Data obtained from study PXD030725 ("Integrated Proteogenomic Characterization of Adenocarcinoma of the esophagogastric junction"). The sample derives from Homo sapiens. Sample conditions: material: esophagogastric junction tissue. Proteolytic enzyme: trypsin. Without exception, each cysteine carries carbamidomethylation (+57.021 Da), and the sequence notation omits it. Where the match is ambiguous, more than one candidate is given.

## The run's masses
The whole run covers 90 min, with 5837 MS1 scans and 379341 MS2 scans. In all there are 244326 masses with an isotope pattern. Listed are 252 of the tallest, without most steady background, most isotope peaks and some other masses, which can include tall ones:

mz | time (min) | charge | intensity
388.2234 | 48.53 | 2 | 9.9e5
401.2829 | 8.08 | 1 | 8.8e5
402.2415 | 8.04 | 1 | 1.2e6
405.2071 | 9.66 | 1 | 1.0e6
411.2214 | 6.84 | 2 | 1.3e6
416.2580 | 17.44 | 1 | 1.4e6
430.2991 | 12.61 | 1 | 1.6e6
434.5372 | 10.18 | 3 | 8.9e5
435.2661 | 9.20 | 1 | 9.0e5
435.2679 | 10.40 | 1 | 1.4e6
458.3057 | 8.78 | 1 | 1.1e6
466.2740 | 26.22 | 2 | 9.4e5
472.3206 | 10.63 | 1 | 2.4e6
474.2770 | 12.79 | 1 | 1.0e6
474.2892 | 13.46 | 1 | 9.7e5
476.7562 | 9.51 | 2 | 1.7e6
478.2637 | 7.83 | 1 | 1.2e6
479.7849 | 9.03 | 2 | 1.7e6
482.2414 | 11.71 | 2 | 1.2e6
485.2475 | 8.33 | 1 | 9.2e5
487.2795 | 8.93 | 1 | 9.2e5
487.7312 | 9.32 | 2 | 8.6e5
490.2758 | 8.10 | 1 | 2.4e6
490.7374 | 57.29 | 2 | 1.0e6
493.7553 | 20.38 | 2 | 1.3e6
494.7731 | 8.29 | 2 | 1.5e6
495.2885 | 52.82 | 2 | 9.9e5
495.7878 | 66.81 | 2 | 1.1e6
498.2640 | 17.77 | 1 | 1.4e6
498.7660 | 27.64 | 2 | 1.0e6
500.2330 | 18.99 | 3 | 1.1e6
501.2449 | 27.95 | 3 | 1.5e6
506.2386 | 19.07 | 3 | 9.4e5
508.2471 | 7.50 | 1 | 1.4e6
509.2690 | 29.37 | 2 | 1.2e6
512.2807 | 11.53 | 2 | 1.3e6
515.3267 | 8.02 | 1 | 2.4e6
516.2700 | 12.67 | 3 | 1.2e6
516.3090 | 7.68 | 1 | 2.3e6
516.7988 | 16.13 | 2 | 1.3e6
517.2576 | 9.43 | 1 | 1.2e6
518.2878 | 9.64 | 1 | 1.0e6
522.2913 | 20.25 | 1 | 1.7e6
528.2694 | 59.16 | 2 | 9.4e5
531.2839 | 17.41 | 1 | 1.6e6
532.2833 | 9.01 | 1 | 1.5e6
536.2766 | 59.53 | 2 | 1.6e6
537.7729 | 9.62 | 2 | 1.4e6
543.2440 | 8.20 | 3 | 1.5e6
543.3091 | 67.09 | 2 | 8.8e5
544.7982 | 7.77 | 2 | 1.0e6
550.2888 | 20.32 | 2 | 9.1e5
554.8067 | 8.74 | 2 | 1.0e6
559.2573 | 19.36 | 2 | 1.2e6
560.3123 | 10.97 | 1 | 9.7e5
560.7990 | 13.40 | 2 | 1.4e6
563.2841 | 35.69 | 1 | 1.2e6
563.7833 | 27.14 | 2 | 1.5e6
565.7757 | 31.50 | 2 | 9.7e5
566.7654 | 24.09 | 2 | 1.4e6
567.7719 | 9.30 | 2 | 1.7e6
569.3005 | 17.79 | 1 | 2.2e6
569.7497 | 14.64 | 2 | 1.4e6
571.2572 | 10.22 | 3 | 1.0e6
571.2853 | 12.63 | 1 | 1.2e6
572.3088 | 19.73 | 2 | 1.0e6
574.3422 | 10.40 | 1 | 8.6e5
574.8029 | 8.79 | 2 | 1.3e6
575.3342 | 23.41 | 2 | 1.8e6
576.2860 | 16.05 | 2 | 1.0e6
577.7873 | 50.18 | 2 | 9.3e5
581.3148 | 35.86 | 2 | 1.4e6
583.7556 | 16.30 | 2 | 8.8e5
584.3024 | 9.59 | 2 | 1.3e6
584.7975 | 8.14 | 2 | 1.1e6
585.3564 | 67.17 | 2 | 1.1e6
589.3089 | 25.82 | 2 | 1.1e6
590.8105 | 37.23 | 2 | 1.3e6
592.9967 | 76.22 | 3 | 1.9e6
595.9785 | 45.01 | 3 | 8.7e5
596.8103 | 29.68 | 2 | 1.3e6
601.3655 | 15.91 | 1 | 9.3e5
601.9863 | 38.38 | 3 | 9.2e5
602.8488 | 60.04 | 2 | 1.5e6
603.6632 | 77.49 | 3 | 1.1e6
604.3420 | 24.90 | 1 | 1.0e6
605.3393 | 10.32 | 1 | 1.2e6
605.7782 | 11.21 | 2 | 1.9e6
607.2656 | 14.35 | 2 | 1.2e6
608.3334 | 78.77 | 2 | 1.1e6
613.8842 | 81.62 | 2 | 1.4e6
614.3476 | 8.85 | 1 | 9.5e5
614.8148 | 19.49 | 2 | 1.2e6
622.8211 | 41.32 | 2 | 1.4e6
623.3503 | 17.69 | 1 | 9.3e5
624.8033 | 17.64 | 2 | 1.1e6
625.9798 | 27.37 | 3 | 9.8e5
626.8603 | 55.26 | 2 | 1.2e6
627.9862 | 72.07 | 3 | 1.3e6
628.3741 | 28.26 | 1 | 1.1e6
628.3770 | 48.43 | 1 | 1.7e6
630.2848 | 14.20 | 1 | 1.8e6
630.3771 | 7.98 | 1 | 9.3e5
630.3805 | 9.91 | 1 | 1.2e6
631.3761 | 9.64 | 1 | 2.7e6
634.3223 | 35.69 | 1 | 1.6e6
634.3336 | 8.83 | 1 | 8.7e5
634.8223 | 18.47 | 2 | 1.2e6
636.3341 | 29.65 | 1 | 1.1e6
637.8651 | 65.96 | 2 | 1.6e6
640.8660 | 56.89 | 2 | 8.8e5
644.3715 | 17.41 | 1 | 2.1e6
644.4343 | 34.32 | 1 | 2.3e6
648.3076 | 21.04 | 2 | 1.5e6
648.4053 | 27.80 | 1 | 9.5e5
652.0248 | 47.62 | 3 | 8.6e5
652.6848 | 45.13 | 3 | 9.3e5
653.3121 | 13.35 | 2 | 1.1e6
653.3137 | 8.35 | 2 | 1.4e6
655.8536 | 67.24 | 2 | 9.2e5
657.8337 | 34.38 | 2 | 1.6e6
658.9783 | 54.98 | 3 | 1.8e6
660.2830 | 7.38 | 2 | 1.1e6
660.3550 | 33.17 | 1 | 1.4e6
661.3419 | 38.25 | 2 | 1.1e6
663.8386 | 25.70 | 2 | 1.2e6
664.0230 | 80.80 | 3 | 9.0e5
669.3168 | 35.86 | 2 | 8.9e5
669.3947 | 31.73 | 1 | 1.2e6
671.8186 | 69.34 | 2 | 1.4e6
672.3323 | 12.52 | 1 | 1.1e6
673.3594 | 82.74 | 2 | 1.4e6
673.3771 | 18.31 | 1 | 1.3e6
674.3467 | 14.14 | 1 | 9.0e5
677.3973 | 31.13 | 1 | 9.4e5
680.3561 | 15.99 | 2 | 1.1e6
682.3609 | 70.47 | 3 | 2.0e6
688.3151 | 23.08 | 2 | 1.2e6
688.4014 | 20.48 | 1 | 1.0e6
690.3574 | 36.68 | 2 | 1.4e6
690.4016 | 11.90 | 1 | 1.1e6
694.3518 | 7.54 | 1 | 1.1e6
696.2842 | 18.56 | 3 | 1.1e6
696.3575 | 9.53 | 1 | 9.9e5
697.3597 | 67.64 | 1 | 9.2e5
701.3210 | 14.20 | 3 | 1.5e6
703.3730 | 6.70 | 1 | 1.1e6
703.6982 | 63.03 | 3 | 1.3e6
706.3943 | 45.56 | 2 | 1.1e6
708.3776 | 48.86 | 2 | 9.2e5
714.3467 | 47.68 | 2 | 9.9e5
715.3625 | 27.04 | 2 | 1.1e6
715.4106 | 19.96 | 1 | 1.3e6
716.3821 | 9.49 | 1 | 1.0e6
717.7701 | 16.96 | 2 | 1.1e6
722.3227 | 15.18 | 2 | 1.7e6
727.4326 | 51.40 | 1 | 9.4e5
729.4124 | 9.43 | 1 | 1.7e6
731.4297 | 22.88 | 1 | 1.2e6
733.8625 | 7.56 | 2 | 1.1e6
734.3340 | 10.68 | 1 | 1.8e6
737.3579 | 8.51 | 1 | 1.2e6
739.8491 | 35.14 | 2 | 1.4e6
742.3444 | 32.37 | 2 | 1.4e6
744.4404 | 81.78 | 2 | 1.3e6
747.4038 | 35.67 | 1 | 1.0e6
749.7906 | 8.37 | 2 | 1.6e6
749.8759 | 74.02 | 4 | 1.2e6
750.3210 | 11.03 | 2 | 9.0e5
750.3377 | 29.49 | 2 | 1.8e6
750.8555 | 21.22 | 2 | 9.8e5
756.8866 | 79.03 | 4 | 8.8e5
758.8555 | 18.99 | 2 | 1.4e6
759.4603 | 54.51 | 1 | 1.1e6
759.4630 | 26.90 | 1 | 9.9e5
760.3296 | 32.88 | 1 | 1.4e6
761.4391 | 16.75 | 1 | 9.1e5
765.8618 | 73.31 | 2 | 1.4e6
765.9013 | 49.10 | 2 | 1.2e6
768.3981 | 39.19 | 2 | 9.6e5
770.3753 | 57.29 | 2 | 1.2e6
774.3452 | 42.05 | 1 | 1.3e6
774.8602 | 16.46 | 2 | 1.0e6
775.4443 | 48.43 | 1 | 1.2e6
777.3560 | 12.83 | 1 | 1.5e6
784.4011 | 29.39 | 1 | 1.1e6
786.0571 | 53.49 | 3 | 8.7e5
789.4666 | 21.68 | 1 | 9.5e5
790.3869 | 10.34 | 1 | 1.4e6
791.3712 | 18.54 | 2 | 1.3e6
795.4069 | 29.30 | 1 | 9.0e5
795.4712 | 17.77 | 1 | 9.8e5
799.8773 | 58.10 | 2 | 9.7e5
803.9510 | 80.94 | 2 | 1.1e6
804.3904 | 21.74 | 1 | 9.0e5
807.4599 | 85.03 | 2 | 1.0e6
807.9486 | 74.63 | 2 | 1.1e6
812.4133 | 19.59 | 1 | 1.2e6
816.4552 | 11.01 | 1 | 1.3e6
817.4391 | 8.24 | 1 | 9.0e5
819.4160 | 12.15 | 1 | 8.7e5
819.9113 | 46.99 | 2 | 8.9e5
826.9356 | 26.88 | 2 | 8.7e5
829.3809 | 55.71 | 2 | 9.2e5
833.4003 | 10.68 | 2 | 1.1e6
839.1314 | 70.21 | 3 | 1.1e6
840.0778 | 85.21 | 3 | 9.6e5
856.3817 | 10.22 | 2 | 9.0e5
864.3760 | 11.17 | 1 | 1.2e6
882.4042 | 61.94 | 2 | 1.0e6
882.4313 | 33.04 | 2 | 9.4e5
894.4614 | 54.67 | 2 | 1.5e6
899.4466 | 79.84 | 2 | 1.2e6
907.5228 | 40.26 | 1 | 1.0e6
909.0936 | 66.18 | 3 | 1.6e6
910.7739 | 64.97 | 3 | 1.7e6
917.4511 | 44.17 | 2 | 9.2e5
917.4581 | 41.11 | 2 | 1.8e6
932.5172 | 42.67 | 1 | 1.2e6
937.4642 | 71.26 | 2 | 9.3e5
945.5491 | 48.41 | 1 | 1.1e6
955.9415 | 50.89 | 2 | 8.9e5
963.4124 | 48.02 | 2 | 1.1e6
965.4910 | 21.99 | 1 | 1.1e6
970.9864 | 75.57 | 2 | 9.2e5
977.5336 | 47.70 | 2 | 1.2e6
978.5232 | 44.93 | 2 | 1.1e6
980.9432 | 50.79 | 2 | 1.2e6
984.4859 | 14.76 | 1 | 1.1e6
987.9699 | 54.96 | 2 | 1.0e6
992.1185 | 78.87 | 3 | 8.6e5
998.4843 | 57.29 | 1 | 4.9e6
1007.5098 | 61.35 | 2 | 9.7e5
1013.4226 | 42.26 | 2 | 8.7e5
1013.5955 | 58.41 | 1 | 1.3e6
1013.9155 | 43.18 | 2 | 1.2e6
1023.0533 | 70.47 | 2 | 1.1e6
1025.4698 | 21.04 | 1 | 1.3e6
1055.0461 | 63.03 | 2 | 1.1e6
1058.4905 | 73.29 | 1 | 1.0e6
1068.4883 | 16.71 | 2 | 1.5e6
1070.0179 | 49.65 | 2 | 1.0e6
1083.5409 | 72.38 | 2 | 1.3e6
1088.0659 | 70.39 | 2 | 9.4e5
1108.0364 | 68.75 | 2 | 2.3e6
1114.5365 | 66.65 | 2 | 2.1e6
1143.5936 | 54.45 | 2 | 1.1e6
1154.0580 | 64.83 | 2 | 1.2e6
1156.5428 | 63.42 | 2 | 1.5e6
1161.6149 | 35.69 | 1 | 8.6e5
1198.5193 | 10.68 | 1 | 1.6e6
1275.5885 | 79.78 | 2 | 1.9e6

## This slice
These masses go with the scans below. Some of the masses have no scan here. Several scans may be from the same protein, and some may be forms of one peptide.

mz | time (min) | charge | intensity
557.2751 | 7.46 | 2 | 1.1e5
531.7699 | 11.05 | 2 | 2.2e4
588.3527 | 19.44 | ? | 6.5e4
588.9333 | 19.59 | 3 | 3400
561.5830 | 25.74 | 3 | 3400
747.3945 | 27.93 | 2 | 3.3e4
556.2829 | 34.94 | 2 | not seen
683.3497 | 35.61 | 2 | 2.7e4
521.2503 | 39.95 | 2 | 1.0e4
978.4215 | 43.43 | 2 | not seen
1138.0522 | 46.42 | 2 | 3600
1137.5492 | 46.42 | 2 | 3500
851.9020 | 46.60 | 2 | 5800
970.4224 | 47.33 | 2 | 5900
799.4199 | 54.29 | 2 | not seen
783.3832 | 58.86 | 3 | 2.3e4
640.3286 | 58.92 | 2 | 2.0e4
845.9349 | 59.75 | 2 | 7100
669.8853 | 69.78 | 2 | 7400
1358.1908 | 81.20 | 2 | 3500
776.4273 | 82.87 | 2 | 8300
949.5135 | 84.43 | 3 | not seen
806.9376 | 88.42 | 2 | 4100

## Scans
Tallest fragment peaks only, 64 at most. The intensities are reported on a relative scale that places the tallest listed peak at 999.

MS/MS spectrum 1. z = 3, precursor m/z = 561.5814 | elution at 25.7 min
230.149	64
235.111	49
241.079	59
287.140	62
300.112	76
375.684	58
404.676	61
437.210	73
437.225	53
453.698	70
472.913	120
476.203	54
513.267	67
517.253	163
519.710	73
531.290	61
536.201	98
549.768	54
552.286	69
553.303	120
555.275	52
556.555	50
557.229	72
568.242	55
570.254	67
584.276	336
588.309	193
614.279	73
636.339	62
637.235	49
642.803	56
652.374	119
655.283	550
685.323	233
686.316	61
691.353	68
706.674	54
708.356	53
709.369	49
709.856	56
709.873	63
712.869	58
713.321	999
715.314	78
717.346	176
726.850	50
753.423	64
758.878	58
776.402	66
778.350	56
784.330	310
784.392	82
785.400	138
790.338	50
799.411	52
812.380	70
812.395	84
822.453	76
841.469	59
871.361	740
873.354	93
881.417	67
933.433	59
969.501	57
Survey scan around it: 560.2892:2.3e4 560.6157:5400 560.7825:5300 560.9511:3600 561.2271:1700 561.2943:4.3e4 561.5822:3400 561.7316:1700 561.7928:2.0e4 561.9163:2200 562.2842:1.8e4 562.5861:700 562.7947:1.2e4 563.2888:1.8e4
Peaks accounted for: 437.210 = y3, 655.283 = y5, 784.330 = y6, 871.361 = y7, 614.279 = y10^2, 584.276 = b5, 713.321 = b6, 812.395 = b7, 881.417 = b8-H2O, 685.323 = a6, 784.392 = a7
Match: RPSDQEVSESMDFR
Assignment confidence: 99%
Next best: nothing close

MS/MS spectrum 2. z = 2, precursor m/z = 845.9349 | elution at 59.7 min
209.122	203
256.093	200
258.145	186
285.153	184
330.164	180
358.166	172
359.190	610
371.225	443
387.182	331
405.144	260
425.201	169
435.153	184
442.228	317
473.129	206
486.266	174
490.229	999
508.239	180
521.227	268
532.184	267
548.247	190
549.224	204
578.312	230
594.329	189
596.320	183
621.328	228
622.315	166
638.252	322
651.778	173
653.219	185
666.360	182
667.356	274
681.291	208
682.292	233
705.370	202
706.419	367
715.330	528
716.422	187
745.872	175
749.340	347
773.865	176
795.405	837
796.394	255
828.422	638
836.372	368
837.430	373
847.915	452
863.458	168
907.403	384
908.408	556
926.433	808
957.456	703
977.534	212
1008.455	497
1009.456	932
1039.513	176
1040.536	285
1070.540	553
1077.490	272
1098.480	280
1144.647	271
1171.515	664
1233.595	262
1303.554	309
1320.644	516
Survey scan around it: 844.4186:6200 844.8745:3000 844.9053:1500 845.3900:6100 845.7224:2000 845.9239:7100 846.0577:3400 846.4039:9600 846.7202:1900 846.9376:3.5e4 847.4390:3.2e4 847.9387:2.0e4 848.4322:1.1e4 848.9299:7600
Peaks accounted for: 486.266 = y5, 715.330 = y7, 828.422 = y8, 957.456 = y9, 1070.540 = y10, 1233.595 = y11, 1320.644 = y12, 745.872 = y14^2, 258.145 = b3, 371.225 = b4, 621.328 = b6, 863.458 = b8, 837.430 = prec-NH3^2
Match: ISGLSYLELDNPAGNK
Assignment confidence: 99%
Next best: nothing close

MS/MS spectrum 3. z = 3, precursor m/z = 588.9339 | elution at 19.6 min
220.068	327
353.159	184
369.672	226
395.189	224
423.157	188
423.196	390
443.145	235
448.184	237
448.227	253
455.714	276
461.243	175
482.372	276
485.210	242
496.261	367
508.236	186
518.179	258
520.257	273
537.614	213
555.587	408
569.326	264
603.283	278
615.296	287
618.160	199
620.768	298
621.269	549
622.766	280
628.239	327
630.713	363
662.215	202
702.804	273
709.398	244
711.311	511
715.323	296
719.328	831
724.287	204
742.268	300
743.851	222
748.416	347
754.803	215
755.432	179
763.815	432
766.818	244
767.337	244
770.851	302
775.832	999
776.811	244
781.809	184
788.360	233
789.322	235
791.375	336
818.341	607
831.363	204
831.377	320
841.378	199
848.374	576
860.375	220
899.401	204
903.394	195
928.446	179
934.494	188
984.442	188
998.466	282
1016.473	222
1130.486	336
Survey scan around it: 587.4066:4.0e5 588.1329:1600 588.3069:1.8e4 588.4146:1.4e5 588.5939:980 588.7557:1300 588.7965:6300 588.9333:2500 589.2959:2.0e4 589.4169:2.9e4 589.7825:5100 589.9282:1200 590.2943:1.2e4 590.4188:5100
Peaks accounted for: 448.227 = y3, 791.375 = y6, 928.446 = y7, 508.236 = y8^2, 1130.486 = y9, 711.311 = y11^2, 775.832 = y12^2, 455.714 = y7-H2O^2, 620.768 = y10-H2O^2, 621.269 = y10-NH3^2, 702.804 = y11-NH3^2, 766.818 = y12-H2O^2
Match: TLEYQDSHSQQWSR
Assignment confidence: 99%
Next best: nothing close

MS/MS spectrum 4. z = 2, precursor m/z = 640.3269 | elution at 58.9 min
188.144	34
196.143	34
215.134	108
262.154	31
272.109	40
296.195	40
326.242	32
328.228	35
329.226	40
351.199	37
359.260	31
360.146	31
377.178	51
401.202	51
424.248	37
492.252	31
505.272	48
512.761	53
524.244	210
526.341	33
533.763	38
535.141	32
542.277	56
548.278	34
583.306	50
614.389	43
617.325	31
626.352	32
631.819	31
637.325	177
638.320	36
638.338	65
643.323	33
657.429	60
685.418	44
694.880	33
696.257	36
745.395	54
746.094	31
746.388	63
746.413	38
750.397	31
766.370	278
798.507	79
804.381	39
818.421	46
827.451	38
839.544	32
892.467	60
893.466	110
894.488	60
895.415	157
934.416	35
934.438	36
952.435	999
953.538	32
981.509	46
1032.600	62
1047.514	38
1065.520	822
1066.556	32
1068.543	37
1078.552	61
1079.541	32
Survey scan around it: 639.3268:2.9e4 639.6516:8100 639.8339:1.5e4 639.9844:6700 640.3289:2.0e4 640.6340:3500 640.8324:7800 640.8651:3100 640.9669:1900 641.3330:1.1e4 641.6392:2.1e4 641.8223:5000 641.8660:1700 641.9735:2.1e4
Peaks accounted for: 262.154 = y2, 377.178 = y3, 524.244 = y4, 637.325 = y5, 766.370 = y6, 895.415 = y7, 952.435 = y8, 1065.520 = y9, 328.228 = b3, 643.323 = b6, 360.146 = y3-NH3, 934.416 = y8-H2O, 1047.514 = y9-H2O, 631.819 = prec-NH3^2
Match: TILGEEIFDSR
Assignment confidence: 99%
Next best: nothing close

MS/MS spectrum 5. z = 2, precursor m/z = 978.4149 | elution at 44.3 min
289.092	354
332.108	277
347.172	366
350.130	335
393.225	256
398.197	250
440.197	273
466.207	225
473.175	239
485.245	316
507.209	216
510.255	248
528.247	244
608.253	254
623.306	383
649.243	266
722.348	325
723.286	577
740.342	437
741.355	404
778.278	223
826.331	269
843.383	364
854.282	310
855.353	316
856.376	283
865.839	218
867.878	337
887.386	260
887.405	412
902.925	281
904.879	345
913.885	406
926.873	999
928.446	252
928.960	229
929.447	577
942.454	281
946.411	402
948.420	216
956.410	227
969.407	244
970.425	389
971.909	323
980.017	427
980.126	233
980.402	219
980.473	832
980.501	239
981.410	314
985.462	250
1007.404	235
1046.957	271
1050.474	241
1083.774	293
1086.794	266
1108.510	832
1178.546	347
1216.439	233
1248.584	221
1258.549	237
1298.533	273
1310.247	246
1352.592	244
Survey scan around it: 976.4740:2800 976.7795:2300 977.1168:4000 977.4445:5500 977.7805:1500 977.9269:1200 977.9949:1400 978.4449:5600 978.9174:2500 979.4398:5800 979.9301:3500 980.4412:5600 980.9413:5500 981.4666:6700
Peaks accounted for: 740.342 = y6, 887.405 = y7, 1050.474 = y8, 1178.546 = y10, 855.353 = y14^2, 904.879 = y15^2, 649.243 = b5, 778.278 = b6, 722.348 = y6-H2O, 347.172 = a3, 946.411 = prec-CH4SO^2, 969.407 = prec-H2O^2
Match: M[Oxidation]VQCNEGAYFSDDIYK
Assignment confidence: 90%
Next best: nothing close

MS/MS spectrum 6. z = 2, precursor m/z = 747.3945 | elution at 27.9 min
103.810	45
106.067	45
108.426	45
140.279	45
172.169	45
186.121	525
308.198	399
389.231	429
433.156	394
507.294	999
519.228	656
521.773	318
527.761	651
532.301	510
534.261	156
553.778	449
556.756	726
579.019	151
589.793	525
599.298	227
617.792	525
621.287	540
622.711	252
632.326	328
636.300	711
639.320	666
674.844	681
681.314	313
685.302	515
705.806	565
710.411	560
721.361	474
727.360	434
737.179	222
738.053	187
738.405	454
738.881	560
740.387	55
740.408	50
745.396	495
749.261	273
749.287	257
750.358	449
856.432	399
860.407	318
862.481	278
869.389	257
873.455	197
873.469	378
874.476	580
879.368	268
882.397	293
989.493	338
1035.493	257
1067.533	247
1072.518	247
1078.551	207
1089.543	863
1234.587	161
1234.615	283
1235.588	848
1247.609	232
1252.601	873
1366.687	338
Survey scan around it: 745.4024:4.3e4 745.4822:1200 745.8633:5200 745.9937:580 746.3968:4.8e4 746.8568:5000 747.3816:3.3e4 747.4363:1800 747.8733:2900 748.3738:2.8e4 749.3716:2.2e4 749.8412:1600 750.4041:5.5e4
Peaks accounted for: 632.326 = y5, 745.396 = y6, 873.469 = y7, 1089.543 = y9, 1252.601 = y10, 862.481 = b7, 1234.587 = b10, 617.792 = b10^2, 856.432 = y7-NH3, 1072.518 = y9-NH3, 1235.588 = y10-NH3, 674.844 = y11-NH3^2, 738.405 = prec-H2O^2, 738.881 = prec-NH3^2
Match: KIYTDQLNEEIK
Assignment confidence: 99%
Next best: nothing close

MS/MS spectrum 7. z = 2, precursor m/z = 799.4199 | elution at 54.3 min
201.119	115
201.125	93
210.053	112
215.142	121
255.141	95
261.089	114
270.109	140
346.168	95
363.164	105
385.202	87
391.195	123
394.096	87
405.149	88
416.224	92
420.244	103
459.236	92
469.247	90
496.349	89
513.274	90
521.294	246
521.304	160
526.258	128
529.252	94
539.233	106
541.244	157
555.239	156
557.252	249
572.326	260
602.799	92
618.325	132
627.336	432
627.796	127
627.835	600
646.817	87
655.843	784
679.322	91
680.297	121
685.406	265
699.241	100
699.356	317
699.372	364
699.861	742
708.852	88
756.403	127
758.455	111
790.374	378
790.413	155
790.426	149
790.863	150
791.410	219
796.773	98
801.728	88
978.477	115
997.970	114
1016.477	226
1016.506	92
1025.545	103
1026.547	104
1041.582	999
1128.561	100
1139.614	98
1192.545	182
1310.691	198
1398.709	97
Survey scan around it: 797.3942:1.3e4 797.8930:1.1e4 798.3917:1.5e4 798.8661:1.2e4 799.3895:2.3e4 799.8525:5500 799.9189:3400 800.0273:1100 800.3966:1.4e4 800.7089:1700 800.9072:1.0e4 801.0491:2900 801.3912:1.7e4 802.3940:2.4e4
Peaks accounted for: 572.326 = y4, 685.406 = y5, 1041.582 = y9, 521.294 = y9^2, 627.336 = y11^2, 1310.691 = y12, 655.843 = y12^2, 699.356 = y13^2, 201.125 = b2, 557.252 = b6, 1139.614 = b12, 420.244 = y7-H2O^2, 618.325 = y11-H2O^2, 790.413 = prec-H2O^2, 270.109 = int. GPD, 627.835 = y11^2 M+1
Match: SLSGPDPSTAILHFR
Assignment confidence: 99%
Next best: nothing close

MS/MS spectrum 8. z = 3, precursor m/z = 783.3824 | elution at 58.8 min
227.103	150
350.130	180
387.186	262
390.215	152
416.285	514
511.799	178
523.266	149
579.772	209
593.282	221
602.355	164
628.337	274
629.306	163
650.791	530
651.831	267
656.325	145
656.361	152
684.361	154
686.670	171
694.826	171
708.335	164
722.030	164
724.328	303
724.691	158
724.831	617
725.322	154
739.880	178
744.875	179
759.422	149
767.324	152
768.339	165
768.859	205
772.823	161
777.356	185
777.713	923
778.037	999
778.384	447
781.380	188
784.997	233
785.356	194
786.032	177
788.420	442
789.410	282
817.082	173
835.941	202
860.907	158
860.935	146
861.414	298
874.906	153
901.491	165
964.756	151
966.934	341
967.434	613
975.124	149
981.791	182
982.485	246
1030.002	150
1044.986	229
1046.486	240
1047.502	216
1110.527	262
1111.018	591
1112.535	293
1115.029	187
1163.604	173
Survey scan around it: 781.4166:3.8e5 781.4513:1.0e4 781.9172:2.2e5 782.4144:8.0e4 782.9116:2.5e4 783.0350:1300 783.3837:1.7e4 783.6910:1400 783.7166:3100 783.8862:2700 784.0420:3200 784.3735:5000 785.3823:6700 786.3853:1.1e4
Peaks accounted for: 416.285 = y4, 602.355 = y6, 788.420 = y8, 901.491 = y9, 1163.604 = y11, 1110.527 = y20^2, 387.186 = b3, 629.306 = b5, 593.282 = b10^2, 650.791 = b11^2, 724.328 = b12^2, 966.934 = b17^2, 1044.986 = b19^2, 777.713 = prec-NH3^3, 967.434 = b17^2 M+1
Match: KEELEGQSFHDFIADADVGLK
Assignment confidence: 99%
Next best: nothing close

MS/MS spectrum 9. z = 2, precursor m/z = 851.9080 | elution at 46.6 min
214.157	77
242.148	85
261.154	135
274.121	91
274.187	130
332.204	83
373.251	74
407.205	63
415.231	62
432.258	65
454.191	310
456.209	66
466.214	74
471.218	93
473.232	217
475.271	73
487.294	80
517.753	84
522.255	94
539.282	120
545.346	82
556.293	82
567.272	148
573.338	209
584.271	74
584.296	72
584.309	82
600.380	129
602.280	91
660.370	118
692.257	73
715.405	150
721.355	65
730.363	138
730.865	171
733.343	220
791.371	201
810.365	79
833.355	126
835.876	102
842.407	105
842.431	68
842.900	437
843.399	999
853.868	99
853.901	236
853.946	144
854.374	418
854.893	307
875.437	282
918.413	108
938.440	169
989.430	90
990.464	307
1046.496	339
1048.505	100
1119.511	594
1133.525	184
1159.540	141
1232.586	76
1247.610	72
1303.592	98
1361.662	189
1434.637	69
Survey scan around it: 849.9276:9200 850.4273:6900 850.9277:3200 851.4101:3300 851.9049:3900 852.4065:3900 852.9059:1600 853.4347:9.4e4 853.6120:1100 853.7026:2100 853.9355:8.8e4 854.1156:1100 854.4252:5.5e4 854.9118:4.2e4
Peaks accounted for: 274.187 = y2, 373.251 = y3, 487.294 = y4, 600.380 = y5, 715.405 = y6, 875.437 = y7, 990.464 = y8, 1119.511 = y9, 1232.586 = y10, 242.148 = b2, 471.218 = b4, 584.309 = b5, 454.191 = b4-NH3, 567.272 = b5-NH3, 810.365 = b7-H2O, 214.157 = a2, 842.900 = prec-H2O^2, 843.399 = prec-NH3^2
Match: QLNDIEDCDLNVVR
Assignment confidence: 99%
Next best: nothing close

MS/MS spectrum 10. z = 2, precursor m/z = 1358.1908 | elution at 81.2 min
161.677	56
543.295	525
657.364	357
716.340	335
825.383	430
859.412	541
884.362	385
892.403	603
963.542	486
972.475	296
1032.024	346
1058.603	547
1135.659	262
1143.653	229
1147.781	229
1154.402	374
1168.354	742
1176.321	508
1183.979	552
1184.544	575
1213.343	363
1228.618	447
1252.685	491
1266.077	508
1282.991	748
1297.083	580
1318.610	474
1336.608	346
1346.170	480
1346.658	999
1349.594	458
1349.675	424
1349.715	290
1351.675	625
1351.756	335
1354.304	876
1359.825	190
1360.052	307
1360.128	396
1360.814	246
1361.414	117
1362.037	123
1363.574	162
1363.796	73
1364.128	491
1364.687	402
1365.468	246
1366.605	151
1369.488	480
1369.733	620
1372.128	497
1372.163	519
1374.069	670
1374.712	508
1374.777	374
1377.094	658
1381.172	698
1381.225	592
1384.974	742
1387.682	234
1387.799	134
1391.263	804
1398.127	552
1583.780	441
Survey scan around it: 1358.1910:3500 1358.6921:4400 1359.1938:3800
Peaks accounted for: no ion series assigned
Match: no peptide assigned

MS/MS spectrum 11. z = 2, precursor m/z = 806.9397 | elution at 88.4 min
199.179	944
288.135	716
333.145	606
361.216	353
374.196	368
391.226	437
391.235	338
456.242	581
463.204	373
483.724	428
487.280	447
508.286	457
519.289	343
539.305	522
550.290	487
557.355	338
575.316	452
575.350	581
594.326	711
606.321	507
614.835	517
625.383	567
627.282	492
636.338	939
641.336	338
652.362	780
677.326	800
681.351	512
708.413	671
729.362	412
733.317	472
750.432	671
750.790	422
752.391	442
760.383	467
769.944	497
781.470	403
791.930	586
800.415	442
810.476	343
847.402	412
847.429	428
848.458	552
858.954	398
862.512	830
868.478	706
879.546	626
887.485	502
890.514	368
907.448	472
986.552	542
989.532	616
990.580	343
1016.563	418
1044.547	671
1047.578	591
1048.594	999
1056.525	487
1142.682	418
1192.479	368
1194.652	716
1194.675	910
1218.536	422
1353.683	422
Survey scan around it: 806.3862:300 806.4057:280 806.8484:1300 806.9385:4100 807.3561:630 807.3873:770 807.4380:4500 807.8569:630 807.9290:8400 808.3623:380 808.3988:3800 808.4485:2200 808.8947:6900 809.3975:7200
Peaks accounted for: 361.216 = y3, 508.286 = y4, 636.338 = y5, 862.512 = y7, 990.580 = y8, 1047.578 = y9, 1194.652 = y10, 487.280 = y8-NH3^2, 288.135 = b3-H2O, 847.429 = b8-NH3
Match: ASFLFGQLLQFVSR
Assignment confidence: 99%
Next best: nothing close

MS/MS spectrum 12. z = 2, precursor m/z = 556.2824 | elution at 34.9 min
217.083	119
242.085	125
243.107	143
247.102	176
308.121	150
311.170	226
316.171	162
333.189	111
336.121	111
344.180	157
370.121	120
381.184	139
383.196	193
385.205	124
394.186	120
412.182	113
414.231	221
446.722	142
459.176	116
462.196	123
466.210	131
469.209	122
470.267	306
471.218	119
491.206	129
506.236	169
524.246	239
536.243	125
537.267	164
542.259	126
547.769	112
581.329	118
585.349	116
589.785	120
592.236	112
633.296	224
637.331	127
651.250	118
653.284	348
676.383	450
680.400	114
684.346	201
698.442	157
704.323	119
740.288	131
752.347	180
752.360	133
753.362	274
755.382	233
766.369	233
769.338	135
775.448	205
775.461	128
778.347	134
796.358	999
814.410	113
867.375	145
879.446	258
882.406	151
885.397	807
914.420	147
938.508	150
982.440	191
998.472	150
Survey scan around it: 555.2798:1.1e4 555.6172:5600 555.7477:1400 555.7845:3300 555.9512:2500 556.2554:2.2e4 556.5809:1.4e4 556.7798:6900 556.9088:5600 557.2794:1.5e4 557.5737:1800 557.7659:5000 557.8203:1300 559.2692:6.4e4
Peaks accounted for: 491.206 = y4, 885.397 = y8, 998.472 = y9, 879.446 = b8, 867.375 = y8-H2O, 547.769 = prec-NH3^2
Match: ILGISHEEVD
Assignment confidence: 90%
Next best: nothing close

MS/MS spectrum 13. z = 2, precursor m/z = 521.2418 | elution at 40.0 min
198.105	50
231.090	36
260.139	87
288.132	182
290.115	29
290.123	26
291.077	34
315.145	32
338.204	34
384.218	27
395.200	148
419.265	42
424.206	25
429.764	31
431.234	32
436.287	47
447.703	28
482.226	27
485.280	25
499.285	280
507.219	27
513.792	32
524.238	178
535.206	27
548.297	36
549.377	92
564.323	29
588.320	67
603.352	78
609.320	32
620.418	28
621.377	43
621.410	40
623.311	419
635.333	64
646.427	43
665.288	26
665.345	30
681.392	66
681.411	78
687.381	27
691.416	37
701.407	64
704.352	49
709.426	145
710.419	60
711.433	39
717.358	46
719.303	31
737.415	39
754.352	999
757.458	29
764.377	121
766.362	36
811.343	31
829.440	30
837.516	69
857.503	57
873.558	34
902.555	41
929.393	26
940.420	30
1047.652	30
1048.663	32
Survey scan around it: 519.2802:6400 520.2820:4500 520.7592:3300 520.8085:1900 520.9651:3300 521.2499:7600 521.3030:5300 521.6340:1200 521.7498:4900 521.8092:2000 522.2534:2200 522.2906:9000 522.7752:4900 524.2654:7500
Peaks accounted for: 395.200 = y3, 524.238 = y4, 623.311 = y5, 754.352 = y6, 940.420 = y7, 288.132 = b2, 507.219 = y4-NH3, 260.139 = a2
Match: TWMVEYGR
Assignment confidence: 99%
Next best: nothing close

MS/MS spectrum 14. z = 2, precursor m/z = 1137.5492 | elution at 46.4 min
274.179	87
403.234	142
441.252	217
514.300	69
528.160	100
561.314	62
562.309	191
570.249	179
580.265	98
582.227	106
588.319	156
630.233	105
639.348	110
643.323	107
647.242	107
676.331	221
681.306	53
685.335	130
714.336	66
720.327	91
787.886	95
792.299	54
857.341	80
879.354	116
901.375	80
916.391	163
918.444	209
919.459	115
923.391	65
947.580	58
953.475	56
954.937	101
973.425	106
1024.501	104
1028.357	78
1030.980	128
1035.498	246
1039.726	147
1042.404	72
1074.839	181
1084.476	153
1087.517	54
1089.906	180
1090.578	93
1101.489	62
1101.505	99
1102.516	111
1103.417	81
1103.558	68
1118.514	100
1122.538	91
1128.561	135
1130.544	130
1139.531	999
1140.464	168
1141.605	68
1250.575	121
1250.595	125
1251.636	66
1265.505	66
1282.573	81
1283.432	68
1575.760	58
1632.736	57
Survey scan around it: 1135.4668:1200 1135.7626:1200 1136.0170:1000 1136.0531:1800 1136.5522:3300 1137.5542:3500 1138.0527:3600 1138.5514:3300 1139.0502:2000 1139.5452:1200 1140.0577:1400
Peaks accounted for: 403.234 = y3, 676.331 = y6, 918.444 = y8, 441.252 = b4, 714.336 = b7, 973.425 = b9, 1101.505 = b10, 857.341 = b8-NH3, 1084.476 = b10-NH3, 1128.561 = prec-H2O^2, 1102.516 = b10 M+1
Match: VQVNSEGCVQGVVLEDGTEVR
Assignment confidence: 90%
Next best: nothing close

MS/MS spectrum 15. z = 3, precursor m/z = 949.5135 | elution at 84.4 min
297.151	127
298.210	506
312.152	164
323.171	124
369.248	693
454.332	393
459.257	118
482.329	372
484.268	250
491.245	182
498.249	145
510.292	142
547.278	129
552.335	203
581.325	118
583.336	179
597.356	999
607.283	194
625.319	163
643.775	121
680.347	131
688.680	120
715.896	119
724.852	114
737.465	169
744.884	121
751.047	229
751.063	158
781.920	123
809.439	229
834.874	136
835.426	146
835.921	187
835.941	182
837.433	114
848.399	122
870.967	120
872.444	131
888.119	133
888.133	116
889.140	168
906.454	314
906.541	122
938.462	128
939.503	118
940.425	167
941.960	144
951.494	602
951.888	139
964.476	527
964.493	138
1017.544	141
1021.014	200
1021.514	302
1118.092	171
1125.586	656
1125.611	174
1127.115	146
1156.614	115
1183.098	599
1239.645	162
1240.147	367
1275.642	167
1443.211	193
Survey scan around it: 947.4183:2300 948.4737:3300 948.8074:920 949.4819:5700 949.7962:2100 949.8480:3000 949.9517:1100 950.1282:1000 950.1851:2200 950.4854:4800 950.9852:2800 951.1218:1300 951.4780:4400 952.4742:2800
Peaks accounted for: 1156.614 = y10, 835.426 = y15^2, 906.454 = y17^2, 1125.586 = y21^2, 1183.098 = y22^2, 1239.645 = y23^2, 888.133 = y25^3, 298.210 = b3, 369.248 = b4, 482.329 = b5, 597.356 = b6, 312.152 = int. PVD, 510.292 = int. PLLDA, 581.325 = int. PLLDAA, 835.921 = y15^2 M+1, 1240.147 = y23^2 M+1
Match: LALAIDPLLDAAPVDMAAFQHGSLLQR
Assignment confidence: 90%
Next best: nothing close

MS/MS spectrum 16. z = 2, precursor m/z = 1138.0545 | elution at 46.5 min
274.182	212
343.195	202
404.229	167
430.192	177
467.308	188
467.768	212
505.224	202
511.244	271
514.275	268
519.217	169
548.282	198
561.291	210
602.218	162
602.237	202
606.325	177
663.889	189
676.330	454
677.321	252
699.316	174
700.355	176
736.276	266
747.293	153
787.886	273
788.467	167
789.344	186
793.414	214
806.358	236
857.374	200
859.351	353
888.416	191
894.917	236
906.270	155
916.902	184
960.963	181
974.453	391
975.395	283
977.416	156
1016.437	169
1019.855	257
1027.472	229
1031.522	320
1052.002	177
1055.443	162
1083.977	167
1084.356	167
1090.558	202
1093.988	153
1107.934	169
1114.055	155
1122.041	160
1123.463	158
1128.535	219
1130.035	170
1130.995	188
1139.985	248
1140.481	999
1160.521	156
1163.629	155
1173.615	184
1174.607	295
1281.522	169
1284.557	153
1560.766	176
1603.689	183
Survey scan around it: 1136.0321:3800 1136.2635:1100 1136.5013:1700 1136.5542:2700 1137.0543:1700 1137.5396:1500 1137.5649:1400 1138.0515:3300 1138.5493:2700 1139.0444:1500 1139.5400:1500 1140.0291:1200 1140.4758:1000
Peaks accounted for: 561.291 = y5, 676.330 = y6, 1173.615 = y11, 1560.766 = y14, 974.453 = y18^2, 511.244 = b5-NH3, 1128.535 = prec-H2O^2
Match: VQVNSEGCVQGVVLEDGTEVR selected as M+1
Assignment confidence: 50%
Next best: TCGPYHKQRLAEYYGLYR, 15%; VQVN[Deamidated]SEGCVQGVVLEDGTEVR, 5%

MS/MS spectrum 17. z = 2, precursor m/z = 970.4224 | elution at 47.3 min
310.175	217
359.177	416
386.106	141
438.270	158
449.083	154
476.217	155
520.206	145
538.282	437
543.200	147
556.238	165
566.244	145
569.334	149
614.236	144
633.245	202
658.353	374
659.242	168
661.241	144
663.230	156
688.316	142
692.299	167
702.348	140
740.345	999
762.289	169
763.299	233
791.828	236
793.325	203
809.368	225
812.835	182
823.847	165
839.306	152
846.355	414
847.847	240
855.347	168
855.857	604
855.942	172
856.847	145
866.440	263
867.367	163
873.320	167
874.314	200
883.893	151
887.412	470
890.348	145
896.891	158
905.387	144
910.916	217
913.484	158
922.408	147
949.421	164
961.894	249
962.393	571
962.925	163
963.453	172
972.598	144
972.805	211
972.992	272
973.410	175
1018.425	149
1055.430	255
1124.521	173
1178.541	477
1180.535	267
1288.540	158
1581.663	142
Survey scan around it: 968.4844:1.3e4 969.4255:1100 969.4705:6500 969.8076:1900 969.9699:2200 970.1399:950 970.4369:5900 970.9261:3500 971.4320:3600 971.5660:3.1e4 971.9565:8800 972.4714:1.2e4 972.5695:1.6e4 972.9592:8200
Relative to scan 5, this peptide measures about 15.98 Da lighter. Recurring here: scan 5's y6, y7, y10 and y14^2. Shifted by that mass: that scan's b5 to 633.245, b6 to 762.289.
Peaks accounted for: 310.175 = y2, 538.282 = y4, 740.345 = y6, 887.412 = y7, 1178.541 = y10, 1581.663 = y13, 855.347 = y14^2, 359.177 = b3, 633.245 = b5, 762.289 = b6, 890.348 = b8, 846.355 = y14-H2O^2, 873.320 = b8-NH3, 961.894 = prec-NH3^2
Match: MVQCNEGAYFSDDIYK
Assignment confidence: 90%
Next best: nothing close

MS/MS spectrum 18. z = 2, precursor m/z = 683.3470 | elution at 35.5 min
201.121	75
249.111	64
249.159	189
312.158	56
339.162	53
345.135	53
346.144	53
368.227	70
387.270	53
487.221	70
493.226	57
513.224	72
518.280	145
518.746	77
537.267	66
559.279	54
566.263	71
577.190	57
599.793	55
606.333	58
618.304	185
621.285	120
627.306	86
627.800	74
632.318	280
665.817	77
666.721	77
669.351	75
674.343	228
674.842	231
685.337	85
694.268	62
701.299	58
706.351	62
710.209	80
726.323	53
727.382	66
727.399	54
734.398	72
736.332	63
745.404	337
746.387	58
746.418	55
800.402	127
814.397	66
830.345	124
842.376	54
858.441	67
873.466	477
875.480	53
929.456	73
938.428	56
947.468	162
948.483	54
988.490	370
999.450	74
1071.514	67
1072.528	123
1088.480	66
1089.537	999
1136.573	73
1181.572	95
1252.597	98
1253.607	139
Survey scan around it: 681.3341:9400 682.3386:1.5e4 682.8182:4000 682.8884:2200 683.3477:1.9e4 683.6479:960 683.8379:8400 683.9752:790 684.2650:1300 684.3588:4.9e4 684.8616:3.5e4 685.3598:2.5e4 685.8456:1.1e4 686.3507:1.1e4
Relative to scan 6, the neutral mass is about 128.10 Da lighter. The peaks in common include scan 6's y5, y6, y7, y9 and y10.
Peaks accounted for: 518.280 = y4, 632.318 = y5, 745.404 = y6, 873.466 = y7, 988.490 = y8, 1089.537 = y9, 1252.597 = y10, 493.226 = b4, 621.285 = b5, 727.399 = y6-H2O, 1071.514 = y9-H2O, 1088.480 = b9-H2O, 249.159 = a2, 674.343 = prec-H2O^2, 674.842 = prec-H2O^2 M+1, 1253.607 = y10 M+1
Match: IYTDQLNEEIK
Assignment confidence: 99%
Next best: nothing close

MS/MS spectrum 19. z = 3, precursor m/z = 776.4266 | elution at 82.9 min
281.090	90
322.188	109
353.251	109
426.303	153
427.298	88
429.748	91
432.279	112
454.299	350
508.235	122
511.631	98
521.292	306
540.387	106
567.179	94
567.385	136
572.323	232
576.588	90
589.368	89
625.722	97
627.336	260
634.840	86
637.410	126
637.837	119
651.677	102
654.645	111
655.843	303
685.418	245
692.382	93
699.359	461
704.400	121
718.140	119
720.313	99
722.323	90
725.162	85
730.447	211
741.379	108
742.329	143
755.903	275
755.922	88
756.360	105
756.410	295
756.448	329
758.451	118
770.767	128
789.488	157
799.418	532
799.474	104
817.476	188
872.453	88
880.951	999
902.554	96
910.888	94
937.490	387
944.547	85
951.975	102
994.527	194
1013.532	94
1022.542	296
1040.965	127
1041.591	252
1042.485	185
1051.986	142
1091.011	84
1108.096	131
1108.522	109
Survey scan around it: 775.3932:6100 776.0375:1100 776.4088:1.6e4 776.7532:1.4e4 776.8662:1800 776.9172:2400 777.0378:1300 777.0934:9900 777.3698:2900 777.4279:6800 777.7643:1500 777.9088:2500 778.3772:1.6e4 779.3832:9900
Against scan 7, this peptide measures about 729.43 Da heavier. The peaks in common include scan 7's y4, y5, y9, y9^2, y11^2, y12^2 and y13^2.
Peaks accounted for: 322.188 = y2, 572.323 = y4, 685.418 = y5, 756.448 = y6, 1041.591 = y9, 521.292 = y9^2, 627.336 = y11^2, 655.843 = y12^2, 699.359 = y13^2, 755.903 = y14^2, 799.418 = y15^2, 880.951 = y16^2, 937.490 = y17^2, 1022.542 = y19^2, 454.299 = b5, 567.385 = b6, 730.447 = b7, 817.476 = b8, 1013.532 = y19-H2O^2, 799.474 = b8-H2O, 994.527 = b20-H2O^2, 426.303 = a5, 789.488 = a8, 756.410 = y14^2 M+1
Match: LGIGLLYSLSGPDPSTAILHFR
Assignment confidence: 99%
Next best: nothing close

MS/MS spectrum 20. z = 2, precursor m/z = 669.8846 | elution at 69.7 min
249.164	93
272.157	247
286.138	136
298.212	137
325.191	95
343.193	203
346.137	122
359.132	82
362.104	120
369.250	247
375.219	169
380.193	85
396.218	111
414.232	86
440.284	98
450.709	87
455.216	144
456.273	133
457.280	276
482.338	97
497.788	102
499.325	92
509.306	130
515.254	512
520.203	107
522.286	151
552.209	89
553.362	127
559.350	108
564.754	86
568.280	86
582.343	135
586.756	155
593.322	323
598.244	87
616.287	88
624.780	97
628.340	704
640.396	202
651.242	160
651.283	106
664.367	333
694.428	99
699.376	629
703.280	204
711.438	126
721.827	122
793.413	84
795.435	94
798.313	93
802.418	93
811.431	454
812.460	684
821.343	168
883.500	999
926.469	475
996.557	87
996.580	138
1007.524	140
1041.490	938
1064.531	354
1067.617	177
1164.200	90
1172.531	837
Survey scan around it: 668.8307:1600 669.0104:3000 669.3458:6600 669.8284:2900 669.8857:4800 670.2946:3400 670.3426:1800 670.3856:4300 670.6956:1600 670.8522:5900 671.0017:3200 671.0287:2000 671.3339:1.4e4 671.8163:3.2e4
Peaks accounted for: 515.254 = y5, 628.340 = y6, 699.376 = y7, 812.460 = y8, 883.500 = y9, 996.580 = y10, 1067.617 = y11, 272.157 = b3, 343.193 = b4, 456.273 = b5, 640.396 = b7, 711.438 = b8, 795.435 = y8-NH3, 582.343 = y12-NH3^2, 509.306 = b6-H2O, 298.212 = int. LAL, 369.250 = int. ALAL
Match: SALALALALPADGR
Assignment confidence: 99%
Next best: nothing close

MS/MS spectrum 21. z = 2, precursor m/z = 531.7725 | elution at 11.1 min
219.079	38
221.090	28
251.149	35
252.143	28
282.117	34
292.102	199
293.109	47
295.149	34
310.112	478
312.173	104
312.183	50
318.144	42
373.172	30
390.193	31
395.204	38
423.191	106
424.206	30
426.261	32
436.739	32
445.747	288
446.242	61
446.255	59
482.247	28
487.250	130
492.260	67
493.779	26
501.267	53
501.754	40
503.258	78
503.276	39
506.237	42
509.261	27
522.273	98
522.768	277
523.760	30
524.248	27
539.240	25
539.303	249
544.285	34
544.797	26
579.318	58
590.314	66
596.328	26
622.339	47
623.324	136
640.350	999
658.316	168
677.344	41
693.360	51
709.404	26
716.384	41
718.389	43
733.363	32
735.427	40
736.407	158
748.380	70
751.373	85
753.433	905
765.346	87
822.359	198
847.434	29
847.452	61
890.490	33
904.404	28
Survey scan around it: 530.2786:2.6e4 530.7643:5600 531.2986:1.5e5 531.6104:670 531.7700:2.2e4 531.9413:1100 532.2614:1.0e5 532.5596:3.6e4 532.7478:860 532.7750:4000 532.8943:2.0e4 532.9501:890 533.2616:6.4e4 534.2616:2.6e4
Peaks accounted for: 312.173 = y2, 640.350 = y6, 423.191 = b4, 751.373 = b8, 295.149 = y2-NH3, 622.339 = y6-H2O, 623.324 = y6-NH3, 733.363 = b8-H2O, 395.204 = a4, 522.768 = prec-H2O^2, 373.172 = int. EVGS
Match: HGEVGSALHR
Assignment confidence: 60%
Next best: nothing close

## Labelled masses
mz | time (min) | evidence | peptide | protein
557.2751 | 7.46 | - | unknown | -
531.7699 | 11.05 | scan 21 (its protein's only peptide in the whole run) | HGEVGSALHR (uncertain) | C10orf62, if the peptide is right (rests on one peptide)
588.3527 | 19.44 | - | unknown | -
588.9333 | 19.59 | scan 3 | TLEYQDSHSQQWSR | BCL2L14
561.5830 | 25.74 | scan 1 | RPSDQEVSESMDFR | REL
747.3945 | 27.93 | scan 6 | KIYTDQLNEEIK | GIMAP7
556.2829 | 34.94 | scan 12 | ILGISHEEVD | BCL2L14
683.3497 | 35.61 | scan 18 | IYTDQLNEEIK | GIMAP7
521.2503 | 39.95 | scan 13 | TWMVEYGR | SIGMAR1
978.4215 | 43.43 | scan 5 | M[Oxidation]VQCNEGAYFSDDIYK | GIMAP7
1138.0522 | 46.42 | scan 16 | VQVNSEGCVQGVVLEDGTEVR selected as M+1 (uncertain) | PYROXD2, if the peptide is right
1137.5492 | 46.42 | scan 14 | VQVNSEGCVQGVVLEDGTEVR | PYROXD2
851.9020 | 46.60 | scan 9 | QLNDIEDCDLNVVR | REL
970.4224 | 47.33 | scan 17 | MVQCNEGAYFSDDIYK | GIMAP7
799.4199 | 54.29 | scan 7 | SLSGPDPSTAILHFR | MGST1
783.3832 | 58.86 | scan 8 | KEELEGQSFHDFIADADVGLK | GIMAP7
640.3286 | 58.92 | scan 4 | TILGEEIFDSR | GIMAP7
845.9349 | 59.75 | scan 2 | ISGLSYLELDNPAGNK | C7
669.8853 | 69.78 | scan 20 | SALALALALPADGR | COMTD1
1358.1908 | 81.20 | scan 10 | unknown | -
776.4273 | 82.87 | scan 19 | LGIGLLYSLSGPDPSTAILHFR | MGST1
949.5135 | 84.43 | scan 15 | LALAIDPLLDAAPVDMAAFQHGSLLQR | PYROXD2
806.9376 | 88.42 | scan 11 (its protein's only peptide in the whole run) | ASFLFGQLLQFVSR | CARD11 (rests on one peptide)

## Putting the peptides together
- Scans 1 and 9: 2 peptides of Proto-oncogene c-Rel (REL, Q04864). These scans cover residues 136-149 and 265-278 of its 619 residues.
- Scans 3 and 12: 2 peptides of Apoptosis facilitator Bcl-2-like protein 14 (BCL2L14, Q9BZR8). These scans cover residues 119-132 and 318-327 of its 327 residues.
- Scans 4, 5, 6, 8, 17 and 18: 5 peptides of GTPase IMAP family member 7 (GIMAP7, Q8NHV1). These scans cover residues 27-37, 134-154, 192-207 and 222-233 of its 300 residues.
- Scans 7 and 19: 2 peptides of Microsomal glutathione S-transferase 1 (MGST1, P10620). These scans cover residues 87-108 of its 155 residues.
- Scans 14 and 15: 2 peptides of Pyridine nucleotide-disulfide oxidoreductase domain-containing protein 2 (PYROXD2, Q8N2H3). These scans cover residues 169-195 and 314-334 of its 581 residues. Scan 16 may belong here too.